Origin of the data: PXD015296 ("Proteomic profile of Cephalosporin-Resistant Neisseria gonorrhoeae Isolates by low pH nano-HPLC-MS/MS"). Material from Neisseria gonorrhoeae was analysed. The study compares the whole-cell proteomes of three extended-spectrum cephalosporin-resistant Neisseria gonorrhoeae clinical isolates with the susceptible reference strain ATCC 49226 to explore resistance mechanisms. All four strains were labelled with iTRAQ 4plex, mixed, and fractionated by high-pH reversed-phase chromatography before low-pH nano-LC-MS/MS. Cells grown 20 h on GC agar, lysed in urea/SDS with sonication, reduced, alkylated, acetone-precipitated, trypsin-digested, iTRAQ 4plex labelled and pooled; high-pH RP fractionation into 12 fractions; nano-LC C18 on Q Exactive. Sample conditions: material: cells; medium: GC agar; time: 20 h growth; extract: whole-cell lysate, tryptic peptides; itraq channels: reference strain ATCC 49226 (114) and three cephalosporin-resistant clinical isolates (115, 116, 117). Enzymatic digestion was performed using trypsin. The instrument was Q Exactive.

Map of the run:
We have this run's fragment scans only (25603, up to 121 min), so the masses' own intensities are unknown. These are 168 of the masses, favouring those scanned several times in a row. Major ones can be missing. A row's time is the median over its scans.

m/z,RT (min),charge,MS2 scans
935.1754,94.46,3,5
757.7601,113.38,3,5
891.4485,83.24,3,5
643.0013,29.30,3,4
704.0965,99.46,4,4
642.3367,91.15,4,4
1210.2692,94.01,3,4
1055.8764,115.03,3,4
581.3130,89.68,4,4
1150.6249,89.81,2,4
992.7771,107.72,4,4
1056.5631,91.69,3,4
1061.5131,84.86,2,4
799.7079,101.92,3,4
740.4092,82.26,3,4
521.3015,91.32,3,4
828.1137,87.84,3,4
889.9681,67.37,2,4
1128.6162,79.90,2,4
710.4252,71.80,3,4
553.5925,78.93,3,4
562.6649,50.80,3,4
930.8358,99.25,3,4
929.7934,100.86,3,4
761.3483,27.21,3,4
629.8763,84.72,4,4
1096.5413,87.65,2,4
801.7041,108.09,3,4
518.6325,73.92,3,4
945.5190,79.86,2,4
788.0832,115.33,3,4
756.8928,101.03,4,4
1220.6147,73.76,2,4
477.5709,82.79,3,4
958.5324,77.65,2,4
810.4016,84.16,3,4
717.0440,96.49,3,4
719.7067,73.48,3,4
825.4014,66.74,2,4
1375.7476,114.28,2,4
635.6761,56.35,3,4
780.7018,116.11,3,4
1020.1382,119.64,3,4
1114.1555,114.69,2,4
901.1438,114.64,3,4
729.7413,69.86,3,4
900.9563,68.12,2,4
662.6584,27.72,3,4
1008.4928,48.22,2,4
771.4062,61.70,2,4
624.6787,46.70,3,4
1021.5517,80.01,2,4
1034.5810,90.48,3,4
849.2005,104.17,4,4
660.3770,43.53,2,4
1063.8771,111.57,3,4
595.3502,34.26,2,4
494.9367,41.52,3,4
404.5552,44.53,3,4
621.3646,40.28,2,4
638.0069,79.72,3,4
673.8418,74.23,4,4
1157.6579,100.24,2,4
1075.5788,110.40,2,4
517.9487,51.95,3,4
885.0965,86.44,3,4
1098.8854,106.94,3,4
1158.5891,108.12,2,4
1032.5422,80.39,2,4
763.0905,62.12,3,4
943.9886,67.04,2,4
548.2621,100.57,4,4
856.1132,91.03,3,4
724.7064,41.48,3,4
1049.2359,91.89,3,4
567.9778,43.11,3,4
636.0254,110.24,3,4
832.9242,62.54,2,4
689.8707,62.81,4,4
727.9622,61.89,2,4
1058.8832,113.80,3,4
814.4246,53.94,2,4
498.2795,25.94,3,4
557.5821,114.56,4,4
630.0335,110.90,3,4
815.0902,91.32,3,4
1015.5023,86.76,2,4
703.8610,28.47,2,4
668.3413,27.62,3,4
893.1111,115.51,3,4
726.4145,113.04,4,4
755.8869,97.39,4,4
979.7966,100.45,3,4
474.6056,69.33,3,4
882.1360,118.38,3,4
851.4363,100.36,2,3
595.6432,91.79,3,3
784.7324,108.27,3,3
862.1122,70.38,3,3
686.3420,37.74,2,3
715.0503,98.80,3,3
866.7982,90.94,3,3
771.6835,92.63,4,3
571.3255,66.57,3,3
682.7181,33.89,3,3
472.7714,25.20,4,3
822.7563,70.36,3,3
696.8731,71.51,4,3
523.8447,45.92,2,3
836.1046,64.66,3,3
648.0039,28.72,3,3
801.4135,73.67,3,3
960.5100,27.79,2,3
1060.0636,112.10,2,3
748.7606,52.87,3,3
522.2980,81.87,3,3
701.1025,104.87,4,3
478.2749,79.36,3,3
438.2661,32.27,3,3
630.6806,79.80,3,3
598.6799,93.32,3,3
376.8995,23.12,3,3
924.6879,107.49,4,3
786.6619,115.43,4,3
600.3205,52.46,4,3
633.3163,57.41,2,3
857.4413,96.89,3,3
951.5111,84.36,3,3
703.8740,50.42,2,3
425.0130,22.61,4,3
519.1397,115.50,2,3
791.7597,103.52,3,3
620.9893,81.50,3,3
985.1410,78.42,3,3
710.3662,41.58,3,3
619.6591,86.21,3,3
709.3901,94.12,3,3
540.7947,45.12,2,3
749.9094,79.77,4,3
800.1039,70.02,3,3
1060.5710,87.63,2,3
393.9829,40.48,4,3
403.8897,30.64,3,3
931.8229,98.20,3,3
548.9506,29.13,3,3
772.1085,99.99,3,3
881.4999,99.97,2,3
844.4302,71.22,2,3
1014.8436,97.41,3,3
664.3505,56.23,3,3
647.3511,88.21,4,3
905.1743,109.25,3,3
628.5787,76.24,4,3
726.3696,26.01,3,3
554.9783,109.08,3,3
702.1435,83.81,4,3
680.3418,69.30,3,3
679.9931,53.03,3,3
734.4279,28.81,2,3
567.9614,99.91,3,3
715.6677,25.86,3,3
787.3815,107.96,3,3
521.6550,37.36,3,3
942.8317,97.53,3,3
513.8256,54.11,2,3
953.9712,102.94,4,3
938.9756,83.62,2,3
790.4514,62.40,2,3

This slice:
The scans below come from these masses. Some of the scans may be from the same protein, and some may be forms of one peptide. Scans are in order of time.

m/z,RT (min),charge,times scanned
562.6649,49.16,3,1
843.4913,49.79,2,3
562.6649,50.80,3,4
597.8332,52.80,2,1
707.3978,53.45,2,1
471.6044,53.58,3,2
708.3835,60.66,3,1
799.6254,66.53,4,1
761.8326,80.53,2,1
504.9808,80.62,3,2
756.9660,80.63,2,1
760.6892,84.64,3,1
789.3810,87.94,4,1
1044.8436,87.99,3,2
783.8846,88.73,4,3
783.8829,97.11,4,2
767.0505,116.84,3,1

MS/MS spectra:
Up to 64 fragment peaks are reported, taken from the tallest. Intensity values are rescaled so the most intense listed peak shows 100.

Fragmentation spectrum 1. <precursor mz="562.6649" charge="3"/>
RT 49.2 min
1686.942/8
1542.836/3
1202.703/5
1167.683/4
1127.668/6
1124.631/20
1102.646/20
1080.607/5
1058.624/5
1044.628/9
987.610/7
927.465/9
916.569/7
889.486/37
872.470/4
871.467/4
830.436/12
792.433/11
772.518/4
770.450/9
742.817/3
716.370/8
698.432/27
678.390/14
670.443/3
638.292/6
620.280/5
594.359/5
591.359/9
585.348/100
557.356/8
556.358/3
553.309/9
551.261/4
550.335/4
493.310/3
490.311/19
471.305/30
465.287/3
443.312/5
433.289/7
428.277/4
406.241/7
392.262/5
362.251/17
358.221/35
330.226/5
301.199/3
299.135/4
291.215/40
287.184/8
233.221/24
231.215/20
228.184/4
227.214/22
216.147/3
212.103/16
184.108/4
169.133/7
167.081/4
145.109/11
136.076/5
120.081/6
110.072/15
Candidate: [iTRAQ4plex]-AAALNIVPNSTGAAK[iTRAQ4plex] (0.99)
Peak annotations: 145.109 whole tag; 184.108 PN-CO internal; 212.103 PN internal; 216.147 b1; 287.184 b2; 291.215 y1; 299.135 PNS internal; 330.226 a3; 358.221 b3; 362.251 y2; 433.289 y3; 443.312 a4; 471.305 b4; 490.311 y4; 557.356 a5; 585.348 b5; 591.359 y5; 678.390 y6; 698.432 b6; 792.433 y7; 889.486 y8

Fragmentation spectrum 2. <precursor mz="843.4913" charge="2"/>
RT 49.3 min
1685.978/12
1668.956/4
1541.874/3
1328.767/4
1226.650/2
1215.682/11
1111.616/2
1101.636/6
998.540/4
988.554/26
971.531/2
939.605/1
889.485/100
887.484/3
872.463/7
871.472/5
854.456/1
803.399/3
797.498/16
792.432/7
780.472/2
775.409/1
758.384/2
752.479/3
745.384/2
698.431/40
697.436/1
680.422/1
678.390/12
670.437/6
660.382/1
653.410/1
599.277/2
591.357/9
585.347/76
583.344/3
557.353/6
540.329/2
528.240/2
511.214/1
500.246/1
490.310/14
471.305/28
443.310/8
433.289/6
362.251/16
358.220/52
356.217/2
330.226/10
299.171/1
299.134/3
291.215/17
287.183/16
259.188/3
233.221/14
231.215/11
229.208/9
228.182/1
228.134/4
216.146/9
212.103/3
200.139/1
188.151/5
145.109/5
Same neutral mass as scan 1, at another charge and at about the same time. Shared peaks include scan 1's y1, y2, y3, y4, y5, y6, y7 and y8.
Candidate: [iTRAQ4plex]-AAALNIVPNSTGAAK[iTRAQ4plex] (0.99)
Peak annotations: 145.109 whole tag; 188.151 a1; 200.139 LN-CO internal; 212.103 PN internal; 216.146 b1; 228.134 LN internal; 259.188 a2; 287.183 b2; 291.215 y1; 299.134 PNS internal; 299.171 ALN internal; 330.226 a3; 358.220 b3; 362.251 y2; 433.289 y3; 443.310 a4; 471.305 b4; 490.310 y4; 528.240 PNSTGA internal; 557.353 a5; 585.347 b5; 591.357 y5; 660.382 y6-H2O; 670.437 a6; 678.390 y6; 680.422 b6-H2O; 698.431 b6; 775.409 y7-NH3; 780.472 b7-NH3; 792.432 y7; 797.498 b7; 871.472 y8-H2O; 872.463 y8-NH3; 889.485 y8; 971.531 y9-NH3; 988.554 y9; 1101.636 y10; 1215.682 y11; 1328.767 y12; 1685.978 precursor

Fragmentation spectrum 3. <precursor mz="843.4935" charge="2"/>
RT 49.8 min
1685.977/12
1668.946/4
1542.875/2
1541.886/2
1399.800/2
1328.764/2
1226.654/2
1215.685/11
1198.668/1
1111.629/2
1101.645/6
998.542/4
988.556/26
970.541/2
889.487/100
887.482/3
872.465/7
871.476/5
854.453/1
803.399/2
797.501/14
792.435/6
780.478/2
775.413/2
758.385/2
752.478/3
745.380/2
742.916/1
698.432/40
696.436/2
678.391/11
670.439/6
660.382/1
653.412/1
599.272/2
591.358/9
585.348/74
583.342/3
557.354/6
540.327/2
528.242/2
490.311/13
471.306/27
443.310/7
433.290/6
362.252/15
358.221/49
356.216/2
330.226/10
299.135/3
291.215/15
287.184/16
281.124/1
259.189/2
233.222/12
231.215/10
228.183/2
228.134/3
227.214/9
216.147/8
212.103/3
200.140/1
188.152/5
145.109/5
The same neutral mass as scan 1, at another charge. The peaks in common include scan 1's y1, y2, y3, y4, y5, y6, y7 and y8.
Candidate: [iTRAQ4plex]-AAALNIVPNSTGAAK[iTRAQ4plex] (0.99)
Peak annotations: 145.109 whole tag; 188.152 a1; 200.140 LN-CO internal; 212.103 PN internal; 216.147 b1; 228.134 LN internal; 259.189 a2; 281.124 PNS-H2O internal; 287.184 b2; 291.215 y1; 299.135 PNS internal; 330.226 a3; 358.221 b3; 362.252 y2; 433.290 y3; 443.310 a4; 471.306 b4; 490.311 y4; 528.242 PNSTGA internal; 557.354 a5; 585.348 b5; 591.358 y5; 660.382 y6-H2O; 670.439 a6; 678.391 y6; 698.432 b6; 775.413 y7-NH3; 780.478 b7-NH3; 792.435 y7; 797.501 b7; 871.476 y8-H2O; 872.465 y8-NH3; 889.487 y8; 970.541 y9-H2O; 988.556 y9; 1101.645 y10; 1215.685 y11; 1328.764 y12; 1399.800 y13; 1685.977 precursor

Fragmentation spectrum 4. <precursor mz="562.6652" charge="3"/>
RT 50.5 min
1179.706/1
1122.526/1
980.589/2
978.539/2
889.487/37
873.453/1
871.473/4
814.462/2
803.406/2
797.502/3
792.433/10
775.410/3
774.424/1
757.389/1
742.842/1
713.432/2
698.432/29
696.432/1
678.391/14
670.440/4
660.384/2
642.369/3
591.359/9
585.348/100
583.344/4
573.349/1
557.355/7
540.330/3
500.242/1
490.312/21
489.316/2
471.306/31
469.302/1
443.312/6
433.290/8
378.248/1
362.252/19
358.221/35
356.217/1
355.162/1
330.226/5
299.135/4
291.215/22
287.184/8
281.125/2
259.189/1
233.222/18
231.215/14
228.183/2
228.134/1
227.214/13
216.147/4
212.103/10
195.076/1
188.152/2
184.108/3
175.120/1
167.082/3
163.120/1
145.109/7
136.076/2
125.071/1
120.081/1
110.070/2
The same precursor as scan 1. Shared peaks include scan 1's y1, y2, y3, y4, y5, y6, y7 and y8.
Candidate: [iTRAQ4plex]-AAALNIVPNSTGAAK[iTRAQ4plex] (0.99)
Peak annotations: 145.109 whole tag; 184.108 PN-CO internal; 188.152 a1; 212.103 PN internal; 216.147 b1; 228.134 LN internal; 259.189 a2; 281.125 PNS-H2O internal; 287.184 b2; 291.215 y1; 299.135 PNS internal; 330.226 a3; 358.221 b3; 362.252 y2; 433.290 y3; 443.312 a4; 471.306 b4; 490.312 y4; 557.355 a5; 573.349 y5-H2O; 585.348 b5; 591.359 y5; 660.384 y6-H2O; 670.440 a6; 678.391 y6; 698.432 b6; 774.424 y7-H2O; 775.410 y7-NH3; 792.433 y7; 797.502 b7; 871.473 y8-H2O; 889.487 y8

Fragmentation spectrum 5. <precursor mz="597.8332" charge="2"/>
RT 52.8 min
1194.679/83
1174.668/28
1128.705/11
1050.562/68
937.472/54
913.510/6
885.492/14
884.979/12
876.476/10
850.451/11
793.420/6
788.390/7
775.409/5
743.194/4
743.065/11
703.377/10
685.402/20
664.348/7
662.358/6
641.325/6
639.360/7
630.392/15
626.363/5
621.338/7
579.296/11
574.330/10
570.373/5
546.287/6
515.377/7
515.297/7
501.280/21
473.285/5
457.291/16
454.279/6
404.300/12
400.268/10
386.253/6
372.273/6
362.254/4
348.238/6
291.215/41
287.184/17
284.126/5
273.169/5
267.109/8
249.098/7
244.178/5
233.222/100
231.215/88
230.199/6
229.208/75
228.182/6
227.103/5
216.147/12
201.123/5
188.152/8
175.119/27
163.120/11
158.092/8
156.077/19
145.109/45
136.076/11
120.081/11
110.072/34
Candidate: [iTRAQ4plex]-LSFETAVQR (0.90)
Peak annotations: 120.081 immonium F; 145.109 whole tag; 158.092 y1-NH3; 175.119 y1; 230.199 a1; 473.285 y4; 574.330 y5; 621.338 b4; 703.377 y6; 775.409 b6-H2O; 793.420 b6; 850.451 y7; 937.472 y8

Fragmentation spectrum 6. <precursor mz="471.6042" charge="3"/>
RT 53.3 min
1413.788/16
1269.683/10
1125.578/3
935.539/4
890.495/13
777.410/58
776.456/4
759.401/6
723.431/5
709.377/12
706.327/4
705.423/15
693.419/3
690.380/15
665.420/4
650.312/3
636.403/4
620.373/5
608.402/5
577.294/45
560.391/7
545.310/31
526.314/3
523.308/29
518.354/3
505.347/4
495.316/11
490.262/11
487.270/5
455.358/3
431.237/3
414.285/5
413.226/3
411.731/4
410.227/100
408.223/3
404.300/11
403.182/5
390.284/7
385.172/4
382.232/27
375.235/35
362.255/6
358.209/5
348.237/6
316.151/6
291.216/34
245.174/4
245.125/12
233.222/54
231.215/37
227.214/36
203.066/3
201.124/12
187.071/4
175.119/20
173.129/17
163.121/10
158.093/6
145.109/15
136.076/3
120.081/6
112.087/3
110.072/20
Candidate: [iTRAQ4plex]-QHIISISDLSR (0.99)
Peak annotations: 110.072 immonium H; 112.087 immonium R-NH3; 145.109 whole tag; 158.093 y1-NH3; 173.129 IS-CO internal; 175.119 y1; 201.124 IS internal; 203.066 SD internal; 245.125 y2-NH3; 245.174 a1; 316.151 ISD internal; 358.209 y3-NH3; 375.235 y3; 382.232 a2; 403.182 SISD internal; 410.227 b2; 490.262 y4; 495.316 a3; 523.308 b3; 577.294 y5; 690.380 y6; 705.423 b5-H2O; 723.431 b5; 759.401 y7-H2O; 777.410 y7; 890.495 y8

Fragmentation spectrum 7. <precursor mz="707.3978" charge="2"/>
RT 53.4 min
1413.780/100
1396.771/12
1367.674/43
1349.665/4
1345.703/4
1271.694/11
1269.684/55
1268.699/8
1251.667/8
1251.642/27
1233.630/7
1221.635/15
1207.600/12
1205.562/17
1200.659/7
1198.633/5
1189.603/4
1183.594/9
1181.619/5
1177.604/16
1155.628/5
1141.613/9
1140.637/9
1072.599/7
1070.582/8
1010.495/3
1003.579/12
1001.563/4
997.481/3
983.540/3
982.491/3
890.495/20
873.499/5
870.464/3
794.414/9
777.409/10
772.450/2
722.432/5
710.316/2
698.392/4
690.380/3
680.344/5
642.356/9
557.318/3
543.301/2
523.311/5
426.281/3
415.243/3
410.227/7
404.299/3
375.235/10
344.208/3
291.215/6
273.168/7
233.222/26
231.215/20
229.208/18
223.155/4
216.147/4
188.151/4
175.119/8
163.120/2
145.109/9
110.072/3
Candidate: [iTRAQ4plex]-QHIISISDLSR picked at isotope +1 (0.80)
Peak annotations: 110.072 immonium H; 145.109 whole tag; 175.119 y1; 273.168 b1; 375.235 y3; 410.227 b2; 523.311 b3; 690.380 y6; 698.392 precursor-NH3++; 777.409 y7; 890.495 y8; 1003.579 y9; 1140.637 y10

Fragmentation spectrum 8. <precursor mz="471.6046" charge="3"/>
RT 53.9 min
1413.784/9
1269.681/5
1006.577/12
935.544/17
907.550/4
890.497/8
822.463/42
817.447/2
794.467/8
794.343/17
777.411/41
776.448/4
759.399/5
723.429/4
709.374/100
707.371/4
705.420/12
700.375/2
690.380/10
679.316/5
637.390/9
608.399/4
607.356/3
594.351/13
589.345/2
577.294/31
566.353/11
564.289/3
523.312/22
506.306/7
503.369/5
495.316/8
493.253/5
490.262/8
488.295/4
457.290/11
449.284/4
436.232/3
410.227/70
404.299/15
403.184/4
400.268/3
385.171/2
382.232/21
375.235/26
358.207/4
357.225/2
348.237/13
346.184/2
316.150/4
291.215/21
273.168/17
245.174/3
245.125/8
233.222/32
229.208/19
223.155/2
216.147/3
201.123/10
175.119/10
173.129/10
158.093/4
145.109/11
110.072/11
Same precursor as scan 6. Recurring here: that scan's b5, y1, y3, y4, y5, y6, y7 and y8.
Candidate: [iTRAQ4plex]-QHIISISDLSR (0.99)
Peak annotations: 110.072 immonium H; 145.109 whole tag; 158.093 y1-NH3; 173.129 IS-CO internal; 175.119 y1; 201.123 IS internal; 245.125 y2-NH3; 245.174 a1; 273.168 b1; 316.150 ISD internal; 357.225 y3-H2O; 358.207 y3-NH3; 375.235 y3; 382.232 a2; 403.184 SISD internal; 410.227 b2; 490.262 y4; 495.316 a3; 523.312 b3; 577.294 y5; 690.380 y6; 705.420 b5-H2O; 723.429 b5; 759.399 y7-H2O; 777.411 y7; 890.497 y8

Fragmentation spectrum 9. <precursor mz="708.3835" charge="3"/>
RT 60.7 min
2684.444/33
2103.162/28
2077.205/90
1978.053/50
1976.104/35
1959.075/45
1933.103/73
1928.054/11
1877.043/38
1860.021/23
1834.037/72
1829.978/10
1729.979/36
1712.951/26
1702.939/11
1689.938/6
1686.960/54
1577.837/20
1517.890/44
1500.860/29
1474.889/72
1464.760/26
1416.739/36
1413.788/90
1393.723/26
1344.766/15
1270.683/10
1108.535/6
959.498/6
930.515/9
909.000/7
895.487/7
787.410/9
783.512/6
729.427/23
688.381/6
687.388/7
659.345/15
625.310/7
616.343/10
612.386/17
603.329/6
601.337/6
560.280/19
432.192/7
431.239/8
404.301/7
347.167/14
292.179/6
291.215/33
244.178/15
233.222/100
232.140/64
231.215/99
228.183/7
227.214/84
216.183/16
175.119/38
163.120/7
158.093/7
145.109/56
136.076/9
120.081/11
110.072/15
Candidate: unknown

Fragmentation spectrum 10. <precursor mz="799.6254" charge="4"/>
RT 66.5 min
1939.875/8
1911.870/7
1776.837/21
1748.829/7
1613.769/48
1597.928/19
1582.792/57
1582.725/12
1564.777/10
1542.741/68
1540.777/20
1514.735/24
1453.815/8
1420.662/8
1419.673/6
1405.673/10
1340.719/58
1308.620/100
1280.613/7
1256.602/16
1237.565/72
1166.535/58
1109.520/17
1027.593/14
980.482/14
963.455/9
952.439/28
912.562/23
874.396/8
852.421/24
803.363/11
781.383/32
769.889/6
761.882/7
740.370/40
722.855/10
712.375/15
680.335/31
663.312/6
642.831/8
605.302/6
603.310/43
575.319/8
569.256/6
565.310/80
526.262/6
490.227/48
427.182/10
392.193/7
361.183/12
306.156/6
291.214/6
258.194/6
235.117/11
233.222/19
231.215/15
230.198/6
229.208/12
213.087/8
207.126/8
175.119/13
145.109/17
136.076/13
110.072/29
Candidate: [iTRAQ4plex]-TDEIHPDVDAAPHAYYFEQATN[Deamidated]GVYAR (0.99)
Peak annotations: 110.072 immonium H; 136.076 immonium Y; 145.109 whole tag; 175.119 y1; 207.126 HP-CO internal; 213.087 PD internal; 235.117 HP internal; 306.156 APH internal; 361.183 b2; 392.193 y3-NH3; 427.182 PDVD internal; 490.227 b3; 526.262 b8++; 565.310 y5; 569.256 PDVDAA internal; 575.319 a4; 603.310 b4; 663.312 y6-NH3; 680.335 y6; 712.375 a5; 740.370 b5; 781.383 y7; 852.421 y8; 952.439 b7; 963.455 y9-NH3; 980.482 y9; 1109.520 y10; 1166.535 b9; 1256.602 y11; 1308.620 b11; 1405.673 b12; 1419.673 y12; 1514.735 a13; 1542.741 b13; 1582.725 y13; 1613.769 b14; 1748.829 a15; 1776.837 b15; 1939.875 b16

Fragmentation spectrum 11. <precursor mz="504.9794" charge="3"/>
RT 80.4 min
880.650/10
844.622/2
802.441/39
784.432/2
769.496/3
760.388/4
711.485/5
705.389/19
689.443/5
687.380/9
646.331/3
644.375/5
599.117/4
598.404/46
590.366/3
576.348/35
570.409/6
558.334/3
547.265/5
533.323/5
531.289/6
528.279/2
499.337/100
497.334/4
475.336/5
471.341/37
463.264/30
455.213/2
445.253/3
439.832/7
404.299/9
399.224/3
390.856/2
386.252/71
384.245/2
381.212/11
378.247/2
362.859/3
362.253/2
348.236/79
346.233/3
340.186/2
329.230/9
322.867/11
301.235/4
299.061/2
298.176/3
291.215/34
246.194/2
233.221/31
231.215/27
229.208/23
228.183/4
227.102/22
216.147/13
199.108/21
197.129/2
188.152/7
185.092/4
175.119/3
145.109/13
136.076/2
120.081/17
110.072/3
Candidate: [iTRAQ4plex]-AIGLVIPELN[Deamidated]GK[iTRAQ4plex] (0.99)
Peak annotations: 145.109 whole tag; 188.152 a1; 199.108 PE-CO internal; 216.147 b1; 227.102 PE internal; 291.215 y1; 301.235 a2; 329.230 b2; 340.186 IPE internal; 348.236 y2; 386.252 b3; 445.253 y3-H2O; 455.213 PELN[Deamidated] internal; 463.264 y3; 471.341 a4; 499.337 b4; 558.334 y4-H2O; 570.409 a5; 576.348 y4; 598.404 b5; 687.380 y5-H2O; 705.389 y5; 711.485 b6; 784.432 y6-H2O; 802.441 y6

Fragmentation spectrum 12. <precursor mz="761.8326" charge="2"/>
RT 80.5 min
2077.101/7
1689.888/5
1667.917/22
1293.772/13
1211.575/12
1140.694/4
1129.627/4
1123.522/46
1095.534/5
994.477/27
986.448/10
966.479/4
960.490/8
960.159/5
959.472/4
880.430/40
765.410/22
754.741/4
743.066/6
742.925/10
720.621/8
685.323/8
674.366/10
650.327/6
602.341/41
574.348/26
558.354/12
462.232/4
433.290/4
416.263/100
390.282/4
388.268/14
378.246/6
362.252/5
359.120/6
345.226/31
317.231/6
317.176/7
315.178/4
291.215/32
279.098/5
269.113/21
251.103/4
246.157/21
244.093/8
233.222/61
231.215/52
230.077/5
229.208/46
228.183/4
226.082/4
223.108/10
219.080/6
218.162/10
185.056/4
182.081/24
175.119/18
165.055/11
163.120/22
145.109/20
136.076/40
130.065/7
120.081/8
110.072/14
Candidate: [iTRAQ4plex]-TVAWYDNEMSY (0.99)
Peak annotations: 136.076 immonium Y; 145.109 whole tag; 182.081 y1; 218.162 a1; 219.080 MS internal; 226.082 NE-H2O internal; 230.077 DN internal; 244.093 NE internal; 246.157 b1; 251.103 y2-H2O; 269.113 y2; 279.098 YD internal; 317.231 a2; 345.226 b2; 359.120 DNE internal; 388.268 a3; 416.263 b3; 574.348 a4; 602.341 b4; 765.410 b5; 880.430 b6; 966.479 a7; 994.477 b7; 1123.522 b8

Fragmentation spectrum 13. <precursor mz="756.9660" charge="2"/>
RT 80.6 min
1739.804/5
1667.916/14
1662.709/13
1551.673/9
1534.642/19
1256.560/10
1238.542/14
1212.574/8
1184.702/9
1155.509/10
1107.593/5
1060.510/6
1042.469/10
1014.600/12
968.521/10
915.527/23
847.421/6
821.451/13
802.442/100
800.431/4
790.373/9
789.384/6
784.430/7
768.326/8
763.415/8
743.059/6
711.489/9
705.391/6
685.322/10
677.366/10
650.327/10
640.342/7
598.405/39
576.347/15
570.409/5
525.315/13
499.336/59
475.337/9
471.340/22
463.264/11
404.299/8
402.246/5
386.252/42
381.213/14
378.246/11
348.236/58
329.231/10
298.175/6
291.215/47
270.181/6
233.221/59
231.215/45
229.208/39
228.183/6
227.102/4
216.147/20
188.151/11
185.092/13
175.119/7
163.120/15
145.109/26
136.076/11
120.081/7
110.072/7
Same neutral mass as scan 11, in a different charge state and at about the same time. Shared peaks include that scan's b5, b6, y1, y2, y3, y4, y5 and y6.
Candidate: [iTRAQ4plex]-AIGLVIPELN[Deamidated]GK[iTRAQ4plex] (0.99)
Peak annotations: 145.109 whole tag; 188.151 a1; 216.147 b1; 227.102 PE internal; 270.181 GLV internal; 291.215 y1; 329.231 b2; 348.236 y2; 386.252 b3; 463.264 y3; 471.340 a4; 499.336 b4; 570.409 a5; 576.347 y4; 598.405 b5; 705.391 y5; 711.489 b6; 784.430 y6-H2O; 802.442 y6; 915.527 y7; 1014.600 y8; 1184.702 y10

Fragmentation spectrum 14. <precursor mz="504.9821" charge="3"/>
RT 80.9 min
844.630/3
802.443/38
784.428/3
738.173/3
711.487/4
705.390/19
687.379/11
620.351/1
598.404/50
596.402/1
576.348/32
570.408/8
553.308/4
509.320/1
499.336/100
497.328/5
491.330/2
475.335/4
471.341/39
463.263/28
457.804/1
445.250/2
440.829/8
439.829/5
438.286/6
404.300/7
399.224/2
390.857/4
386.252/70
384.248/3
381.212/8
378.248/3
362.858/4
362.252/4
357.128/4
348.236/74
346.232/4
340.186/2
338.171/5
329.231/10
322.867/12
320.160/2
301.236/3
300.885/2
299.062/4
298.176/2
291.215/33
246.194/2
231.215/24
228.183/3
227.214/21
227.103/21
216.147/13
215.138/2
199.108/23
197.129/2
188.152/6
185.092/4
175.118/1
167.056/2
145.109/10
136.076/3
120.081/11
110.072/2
The same neutral mass as scan 13, at another charge and at about the same time. Recurring here: scan 13's b5, b6, y1, y2, y3, y4, y5 and y6.
Candidate: [iTRAQ4plex]-AIGLVIPELN[Deamidated]GK[iTRAQ4plex] (0.99)
Peak annotations: 145.109 whole tag; 188.152 a1; 199.108 PE-CO internal; 216.147 b1; 227.103 PE internal; 291.215 y1; 301.236 a2; 329.231 b2; 340.186 IPE internal; 348.236 y2; 386.252 b3; 445.250 y3-H2O; 463.263 y3; 471.341 a4; 499.336 b4; 570.408 a5; 576.348 y4; 598.404 b5; 687.379 y5-H2O; 705.390 y5; 711.487 b6; 784.428 y6-H2O; 802.443 y6

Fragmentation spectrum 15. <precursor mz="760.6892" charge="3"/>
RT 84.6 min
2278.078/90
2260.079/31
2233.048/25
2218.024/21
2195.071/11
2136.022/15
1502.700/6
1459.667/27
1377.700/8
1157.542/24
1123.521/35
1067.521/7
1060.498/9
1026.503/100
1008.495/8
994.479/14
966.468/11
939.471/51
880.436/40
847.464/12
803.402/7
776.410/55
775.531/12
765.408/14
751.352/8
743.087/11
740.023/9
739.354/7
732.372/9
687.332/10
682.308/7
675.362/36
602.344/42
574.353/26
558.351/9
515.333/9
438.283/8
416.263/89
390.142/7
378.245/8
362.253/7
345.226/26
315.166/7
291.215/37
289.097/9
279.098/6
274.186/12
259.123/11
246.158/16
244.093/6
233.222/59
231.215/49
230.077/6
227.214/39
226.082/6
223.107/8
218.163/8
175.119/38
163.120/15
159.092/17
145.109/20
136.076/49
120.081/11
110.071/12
Compared with scan 12, the neutral mass is about 757.40 Da heavier. Recurring here: that scan's b1, b2, b3, b4, b5, b6, b7 and b8. Shifted by that mass: scan 12's y1 to 939.471 (y7 here), y2 to 1026.503 (y8 here).
Candidate: [iTRAQ4plex]-TVAWYDNEMSYTC[Carbamidomethyl]QLVR (0.99)
Peak annotations: 136.076 immonium Y; 145.109 whole tag; 159.092 immonium W; 175.119 y1; 218.163 a1; 226.082 NE-H2O internal; 230.077 DN internal; 244.093 NE internal; 246.158 b1; 274.186 y2; 279.098 YD internal; 289.097 C[Carbamidomethyl]Q internal; 345.226 b2; 390.142 TC[Carbamidomethyl]Q internal; 416.263 b3; 515.333 y4; 602.344 b4; 675.362 y5; 765.408 b5; 776.410 y6; 880.436 b6; 939.471 y7; 994.479 b7; 1008.495 y8-H2O; 1026.503 y8; 1123.521 b8; 1157.542 y9

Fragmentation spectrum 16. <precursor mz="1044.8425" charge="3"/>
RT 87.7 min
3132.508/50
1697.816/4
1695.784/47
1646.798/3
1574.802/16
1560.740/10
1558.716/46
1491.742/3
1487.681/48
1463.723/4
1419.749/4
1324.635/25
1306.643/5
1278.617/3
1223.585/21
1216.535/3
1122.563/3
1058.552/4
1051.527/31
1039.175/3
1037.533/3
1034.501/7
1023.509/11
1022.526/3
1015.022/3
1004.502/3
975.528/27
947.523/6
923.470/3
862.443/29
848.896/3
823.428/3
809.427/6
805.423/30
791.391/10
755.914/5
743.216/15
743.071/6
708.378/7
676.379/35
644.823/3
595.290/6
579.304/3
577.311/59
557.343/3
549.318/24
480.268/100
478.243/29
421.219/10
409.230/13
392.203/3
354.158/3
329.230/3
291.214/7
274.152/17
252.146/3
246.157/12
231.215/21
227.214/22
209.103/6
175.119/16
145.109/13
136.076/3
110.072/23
Candidate: [iTRAQ4plex]-EFGVVEGLM[Oxidation]TTIHAYTGDQNTLDAPHR (0.99)
Peak annotations: 110.072 immonium H; 136.076 immonium Y; 145.109 whole tag; 175.119 y1; 209.103 HA internal; 246.157 a1; 274.152 b1; 392.203 y3-NH3; 409.230 y3; 421.219 b2; 478.243 b3; 480.268 y4; 549.318 a4; 577.311 b4; 595.290 y5; 676.379 b5; 708.378 y6; 805.423 b6; 809.427 y7; 823.428 b14++; 862.443 b7; 923.470 y8; 975.528 b8; 1023.509 precursor-CH4SO+++; 1034.501 y9-NH3; 1039.175 precursor-NH3+++; 1051.527 y9; 1122.563 b9; 1223.585 y11; 1278.617 y23++; 1306.643 b11-H2O; 1487.681 y13; 1558.716 y14; 1574.802 b13; 1695.784 y15; 3132.508 precursor

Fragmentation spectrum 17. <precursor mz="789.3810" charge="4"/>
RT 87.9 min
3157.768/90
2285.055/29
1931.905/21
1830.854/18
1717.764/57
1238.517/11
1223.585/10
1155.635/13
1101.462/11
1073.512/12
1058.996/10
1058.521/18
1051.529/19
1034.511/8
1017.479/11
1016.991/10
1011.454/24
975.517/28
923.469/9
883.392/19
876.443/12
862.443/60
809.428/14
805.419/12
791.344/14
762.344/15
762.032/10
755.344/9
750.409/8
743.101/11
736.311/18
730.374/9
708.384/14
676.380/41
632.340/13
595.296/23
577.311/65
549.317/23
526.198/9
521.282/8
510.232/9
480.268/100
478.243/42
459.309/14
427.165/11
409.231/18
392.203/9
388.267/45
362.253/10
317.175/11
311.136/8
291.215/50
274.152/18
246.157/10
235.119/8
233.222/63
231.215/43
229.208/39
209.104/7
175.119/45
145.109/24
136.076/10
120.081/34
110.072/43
Against scan 16, the neutral mass is about 21.99 Da heavier. Shared peaks include scan 16's y1, y3, y4, y5, y6, y7, y8 and y9. Shifted by that mass: scan 16's y15 to 1717.764.
Candidate: [iTRAQ4plex]-EFGVVEGLM[Oxidation]TTIHAYTGDQNTLDAPHR plus a sodium ion in place of a proton (+21.982 Da), site not determined (0.90)
Peak annotations: 110.072 immonium H; 120.081 immonium F; 136.076 immonium Y; 145.109 whole tag; 175.119 y1; 209.104 HA internal; 235.119 PH internal; 246.157 a1; 274.152 b1; 392.203 y3-NH3; 409.231 y3; 478.243 b3; 480.268 y4; 549.317 a4; 577.311 b4; 595.296 y5; 676.380 b5; 708.384 y6; 755.344 y13++; 805.419 b6; 809.428 y7; 862.443 b7; 923.469 y8; 1034.511 y9-NH3; 1051.529 y9; 1717.764 y15; 1830.854 y16; 1931.905 y17

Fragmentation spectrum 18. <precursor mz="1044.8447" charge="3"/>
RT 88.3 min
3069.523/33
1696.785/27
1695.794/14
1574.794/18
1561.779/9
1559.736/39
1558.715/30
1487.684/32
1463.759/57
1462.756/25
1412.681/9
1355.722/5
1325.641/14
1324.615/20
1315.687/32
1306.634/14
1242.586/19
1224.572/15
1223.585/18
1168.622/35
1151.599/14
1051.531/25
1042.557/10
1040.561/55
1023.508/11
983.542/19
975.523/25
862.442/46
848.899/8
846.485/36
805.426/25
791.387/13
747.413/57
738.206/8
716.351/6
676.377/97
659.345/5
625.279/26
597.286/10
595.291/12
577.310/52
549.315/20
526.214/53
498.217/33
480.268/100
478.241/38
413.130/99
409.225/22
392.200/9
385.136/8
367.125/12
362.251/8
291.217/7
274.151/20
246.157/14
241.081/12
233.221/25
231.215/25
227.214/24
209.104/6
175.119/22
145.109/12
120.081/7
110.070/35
The same precursor as scan 16. The peaks in common include scan 16's y3, y4, y5, y9, y11, y13, y14 and y15.
Candidate: [iTRAQ4plex]-EFGVVEGLM[Oxidation]TTIHAYTGDQNTLDAPHR (0.99)
Peak annotations: 110.070 immonium H; 120.081 immonium F; 145.109 whole tag; 175.119 y1; 209.104 HA internal; 246.157 a1; 274.151 b1; 392.200 y3-NH3; 409.225 y3; 478.241 b3; 480.268 y4; 549.315 a4; 577.310 b4; 595.291 y5; 676.377 b5; 805.426 b6; 862.442 b7; 975.523 b8; 1023.508 precursor-CH4SO+++; 1051.531 y9; 1223.585 y11; 1306.634 b11-H2O; 1324.615 y12; 1487.684 y13; 1558.715 y14; 1574.794 b13; 1695.794 y15; 1696.785 y15 isotope

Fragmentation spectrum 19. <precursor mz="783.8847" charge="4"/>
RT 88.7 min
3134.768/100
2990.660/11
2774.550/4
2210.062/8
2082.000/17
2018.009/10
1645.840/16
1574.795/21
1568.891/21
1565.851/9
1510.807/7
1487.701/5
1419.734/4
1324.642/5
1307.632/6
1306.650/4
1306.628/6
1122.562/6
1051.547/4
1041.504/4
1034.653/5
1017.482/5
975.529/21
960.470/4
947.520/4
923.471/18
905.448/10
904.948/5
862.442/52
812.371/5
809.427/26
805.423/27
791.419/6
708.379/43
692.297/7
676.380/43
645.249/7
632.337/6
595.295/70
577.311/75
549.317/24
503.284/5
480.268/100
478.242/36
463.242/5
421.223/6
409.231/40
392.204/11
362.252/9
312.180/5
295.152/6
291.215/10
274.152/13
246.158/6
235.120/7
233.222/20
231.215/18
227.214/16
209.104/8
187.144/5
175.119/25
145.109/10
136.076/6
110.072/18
Same neutral mass as scan 18, at another charge and at about the same time. The peaks in common include scan 18's b7, b8, b13, y1, y3, y4, y5 and y13.
Candidate: [iTRAQ4plex]-EFGVVEGLM[Oxidation]TTIHAYTGDQNTLDAPHR (0.99)
Peak annotations: 110.072 immonium H; 136.076 immonium Y; 145.109 whole tag; 175.119 y1; 209.104 HA internal; 235.120 PH internal; 246.158 a1; 274.152 b1; 295.152 y2-NH3; 312.180 y2; 392.204 y3-NH3; 409.231 y3; 421.223 b2; 463.242 y4-NH3; 478.242 b3; 480.268 y4; 549.317 a4; 577.311 b4; 595.295 y5; 676.380 b5; 708.379 y6; 791.419 y7-H2O; 805.423 b6; 809.427 y7; 862.442 b7; 904.948 b15++; 905.448 b15++ isotope; 923.471 y8; 975.529 b8; 1041.504 b18++; 1122.562 b9; 1306.650 b11-H2O; 1419.734 b12-H2O; 1487.701 y13; 1510.807 b13-CH4SO; 1574.795 b13; 1645.840 b14; 2018.009 b18-CH4SO; 2082.000 b18; 2210.062 b19

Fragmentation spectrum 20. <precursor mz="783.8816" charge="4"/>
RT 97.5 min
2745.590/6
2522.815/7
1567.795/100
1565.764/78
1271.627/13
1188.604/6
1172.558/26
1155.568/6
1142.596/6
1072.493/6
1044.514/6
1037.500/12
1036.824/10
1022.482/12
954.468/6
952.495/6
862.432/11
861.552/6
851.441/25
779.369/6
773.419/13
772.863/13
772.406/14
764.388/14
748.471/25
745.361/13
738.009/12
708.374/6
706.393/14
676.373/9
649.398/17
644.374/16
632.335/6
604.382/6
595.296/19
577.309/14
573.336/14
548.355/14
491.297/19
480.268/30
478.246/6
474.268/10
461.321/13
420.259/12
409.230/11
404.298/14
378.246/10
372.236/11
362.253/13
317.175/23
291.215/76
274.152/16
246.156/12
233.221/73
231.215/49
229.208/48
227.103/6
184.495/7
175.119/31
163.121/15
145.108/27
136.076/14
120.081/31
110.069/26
Same neutral mass as scan 16, at another charge, but 10 min later. Recurring here: that scan's b4, b5, b7, y1, y3, y4, y5 and y6.
Candidate: [iTRAQ4plex]-EFGVVEGLM[Oxidation]TTIHAYTGDQNTLDAPHR (0.90)
Peak annotations: 110.069 immonium H; 120.081 immonium F; 136.076 immonium Y; 145.108 whole tag; 175.119 y1; 246.156 a1; 274.152 b1; 409.230 y3; 478.246 b3; 480.268 y4; 577.309 b4; 595.296 y5; 676.373 b5; 708.374 y6; 862.432 b7

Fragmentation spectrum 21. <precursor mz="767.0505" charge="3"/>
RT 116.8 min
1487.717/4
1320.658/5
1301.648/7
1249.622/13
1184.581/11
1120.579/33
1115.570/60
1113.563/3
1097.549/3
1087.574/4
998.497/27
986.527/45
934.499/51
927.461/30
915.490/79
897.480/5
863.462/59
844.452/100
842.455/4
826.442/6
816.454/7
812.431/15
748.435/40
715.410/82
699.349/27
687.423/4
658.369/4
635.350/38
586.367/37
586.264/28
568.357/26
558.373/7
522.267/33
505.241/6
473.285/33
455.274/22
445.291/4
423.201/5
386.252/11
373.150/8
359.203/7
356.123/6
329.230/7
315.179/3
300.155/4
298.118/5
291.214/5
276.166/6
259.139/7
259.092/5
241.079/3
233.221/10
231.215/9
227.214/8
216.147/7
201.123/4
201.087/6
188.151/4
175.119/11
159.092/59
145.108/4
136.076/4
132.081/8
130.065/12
Candidate: [iTRAQ4plex]-ALGSLEEAAEWADILYM[Oxidation]TR (0.99)
Peak annotations: 136.076 immonium Y; 145.108 whole tag; 159.092 immonium W; 175.119 y1; 188.151 a1; 201.087 EA internal; 201.123 SL internal; 216.147 b1; 259.092 EE internal; 259.139 y2-NH3; 276.166 y2; 300.155 ADI internal; 329.230 b2; 359.203 y3-CH4SO; 373.150 WAD internal; 386.252 b3; 423.201 y3; 445.291 a4; 455.274 b4-H2O; 473.285 b4; 522.267 y4-CH4SO; 558.373 a5; 568.357 b5-H2O; 586.264 y4; 586.367 b5; 635.350 y5-CH4SO; 699.349 y5; 715.410 b6; 748.435 y6-CH4SO; 812.431 y6; 816.454 a7; 826.442 b7-H2O; 844.452 b7; 863.462 y7-CH4SO; 897.480 b8-H2O; 915.490 b8; 927.461 y7; 934.499 y8-CH4SO; 986.527 b9; 998.497 y8; 1087.574 a10; 1097.549 b10-H2O; 1115.570 b10; 1120.579 y9-CH4SO; 1184.581 y9; 1249.622 y10-CH4SO; 1301.648 b11; 1320.658 y11-CH4SO; 1487.717 b13

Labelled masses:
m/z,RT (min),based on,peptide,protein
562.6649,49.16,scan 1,[iTRAQ4plex]-AAALNIVPNSTGAAK[iTRAQ4plex],Glyceraldehyde-3-phosphate dehydrogenase (A0A1D3EZD1)
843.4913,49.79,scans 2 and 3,[iTRAQ4plex]-AAALNIVPNSTGAAK[iTRAQ4plex],Glyceraldehyde-3-phosphate dehydrogenase (A0A1D3EZD1)
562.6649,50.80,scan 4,[iTRAQ4plex]-AAALNIVPNSTGAAK[iTRAQ4plex],Glyceraldehyde-3-phosphate dehydrogenase (A0A1D3EZD1)
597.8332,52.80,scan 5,[iTRAQ4plex]-LSFETAVQR,pyrB
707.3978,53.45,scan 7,[iTRAQ4plex]-QHIISISDLSR picked at isotope +1 (uncertain),"pyrB, if the peptide is right"
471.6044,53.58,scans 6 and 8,[iTRAQ4plex]-QHIISISDLSR,pyrB
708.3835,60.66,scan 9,unknown,-
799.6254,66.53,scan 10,[iTRAQ4plex]-TDEIHPDVDAAPHAYYFEQATN[Deamidated]GVYAR,pyrB
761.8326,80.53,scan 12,[iTRAQ4plex]-TVAWYDNEMSY,Glyceraldehyde-3-phosphate dehydrogenase (A0A1D3EZD1)
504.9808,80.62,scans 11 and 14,[iTRAQ4plex]-AIGLVIPELN[Deamidated]GK[iTRAQ4plex],Glyceraldehyde-3-phosphate dehydrogenase (A0A1D3EZD1)
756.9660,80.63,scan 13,[iTRAQ4plex]-AIGLVIPELN[Deamidated]GK[iTRAQ4plex],Glyceraldehyde-3-phosphate dehydrogenase (A0A1D3EZD1)
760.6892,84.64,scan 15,[iTRAQ4plex]-TVAWYDNEMSYTC[Carbamidomethyl]QLVR,Glyceraldehyde-3-phosphate dehydrogenase (A0A1D3EZD1)
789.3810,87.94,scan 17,"[iTRAQ4plex]-EFGVVEGLM[Oxidation]TTIHAYTGDQNTLDAPHR and a sodium ion in place of a proton (+21.982 Da), position not fixed by the fragments",Glyceraldehyde-3-phosphate dehydrogenase (A0A1D3EZD1)
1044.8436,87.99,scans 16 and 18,[iTRAQ4plex]-EFGVVEGLM[Oxidation]TTIHAYTGDQNTLDAPHR,Glyceraldehyde-3-phosphate dehydrogenase (A0A1D3EZD1)
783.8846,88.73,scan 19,[iTRAQ4plex]-EFGVVEGLM[Oxidation]TTIHAYTGDQNTLDAPHR,Glyceraldehyde-3-phosphate dehydrogenase (A0A1D3EZD1)
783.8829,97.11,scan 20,[iTRAQ4plex]-EFGVVEGLM[Oxidation]TTIHAYTGDQNTLDAPHR,Glyceraldehyde-3-phosphate dehydrogenase (A0A1D3EZD1)
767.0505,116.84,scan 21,[iTRAQ4plex]-ALGSLEEAAEWADILYM[Oxidation]TR,pyrB

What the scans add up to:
- Scans 1, 2, 3, 4, 11, 12, 13, 14, 15, 16, 17, 18, 19 and 20: 5 peptides of Glyceraldehyde-3-phosphate dehydrogenase (gap_2, A0A1D3EZD1). These scans cover residues 166-192, 201-227 and 309-325 of its 334 residues.
- Scans 5, 6, 8, 10 and 21: 4 peptides of Aspartate carbamoyltransferase catalytic subunit (pyrB, Q5F5P0). These scans cover residues 8-18, 58-66, 209-227 and 268-294 of its 306 residues. Scan 7 may belong here too.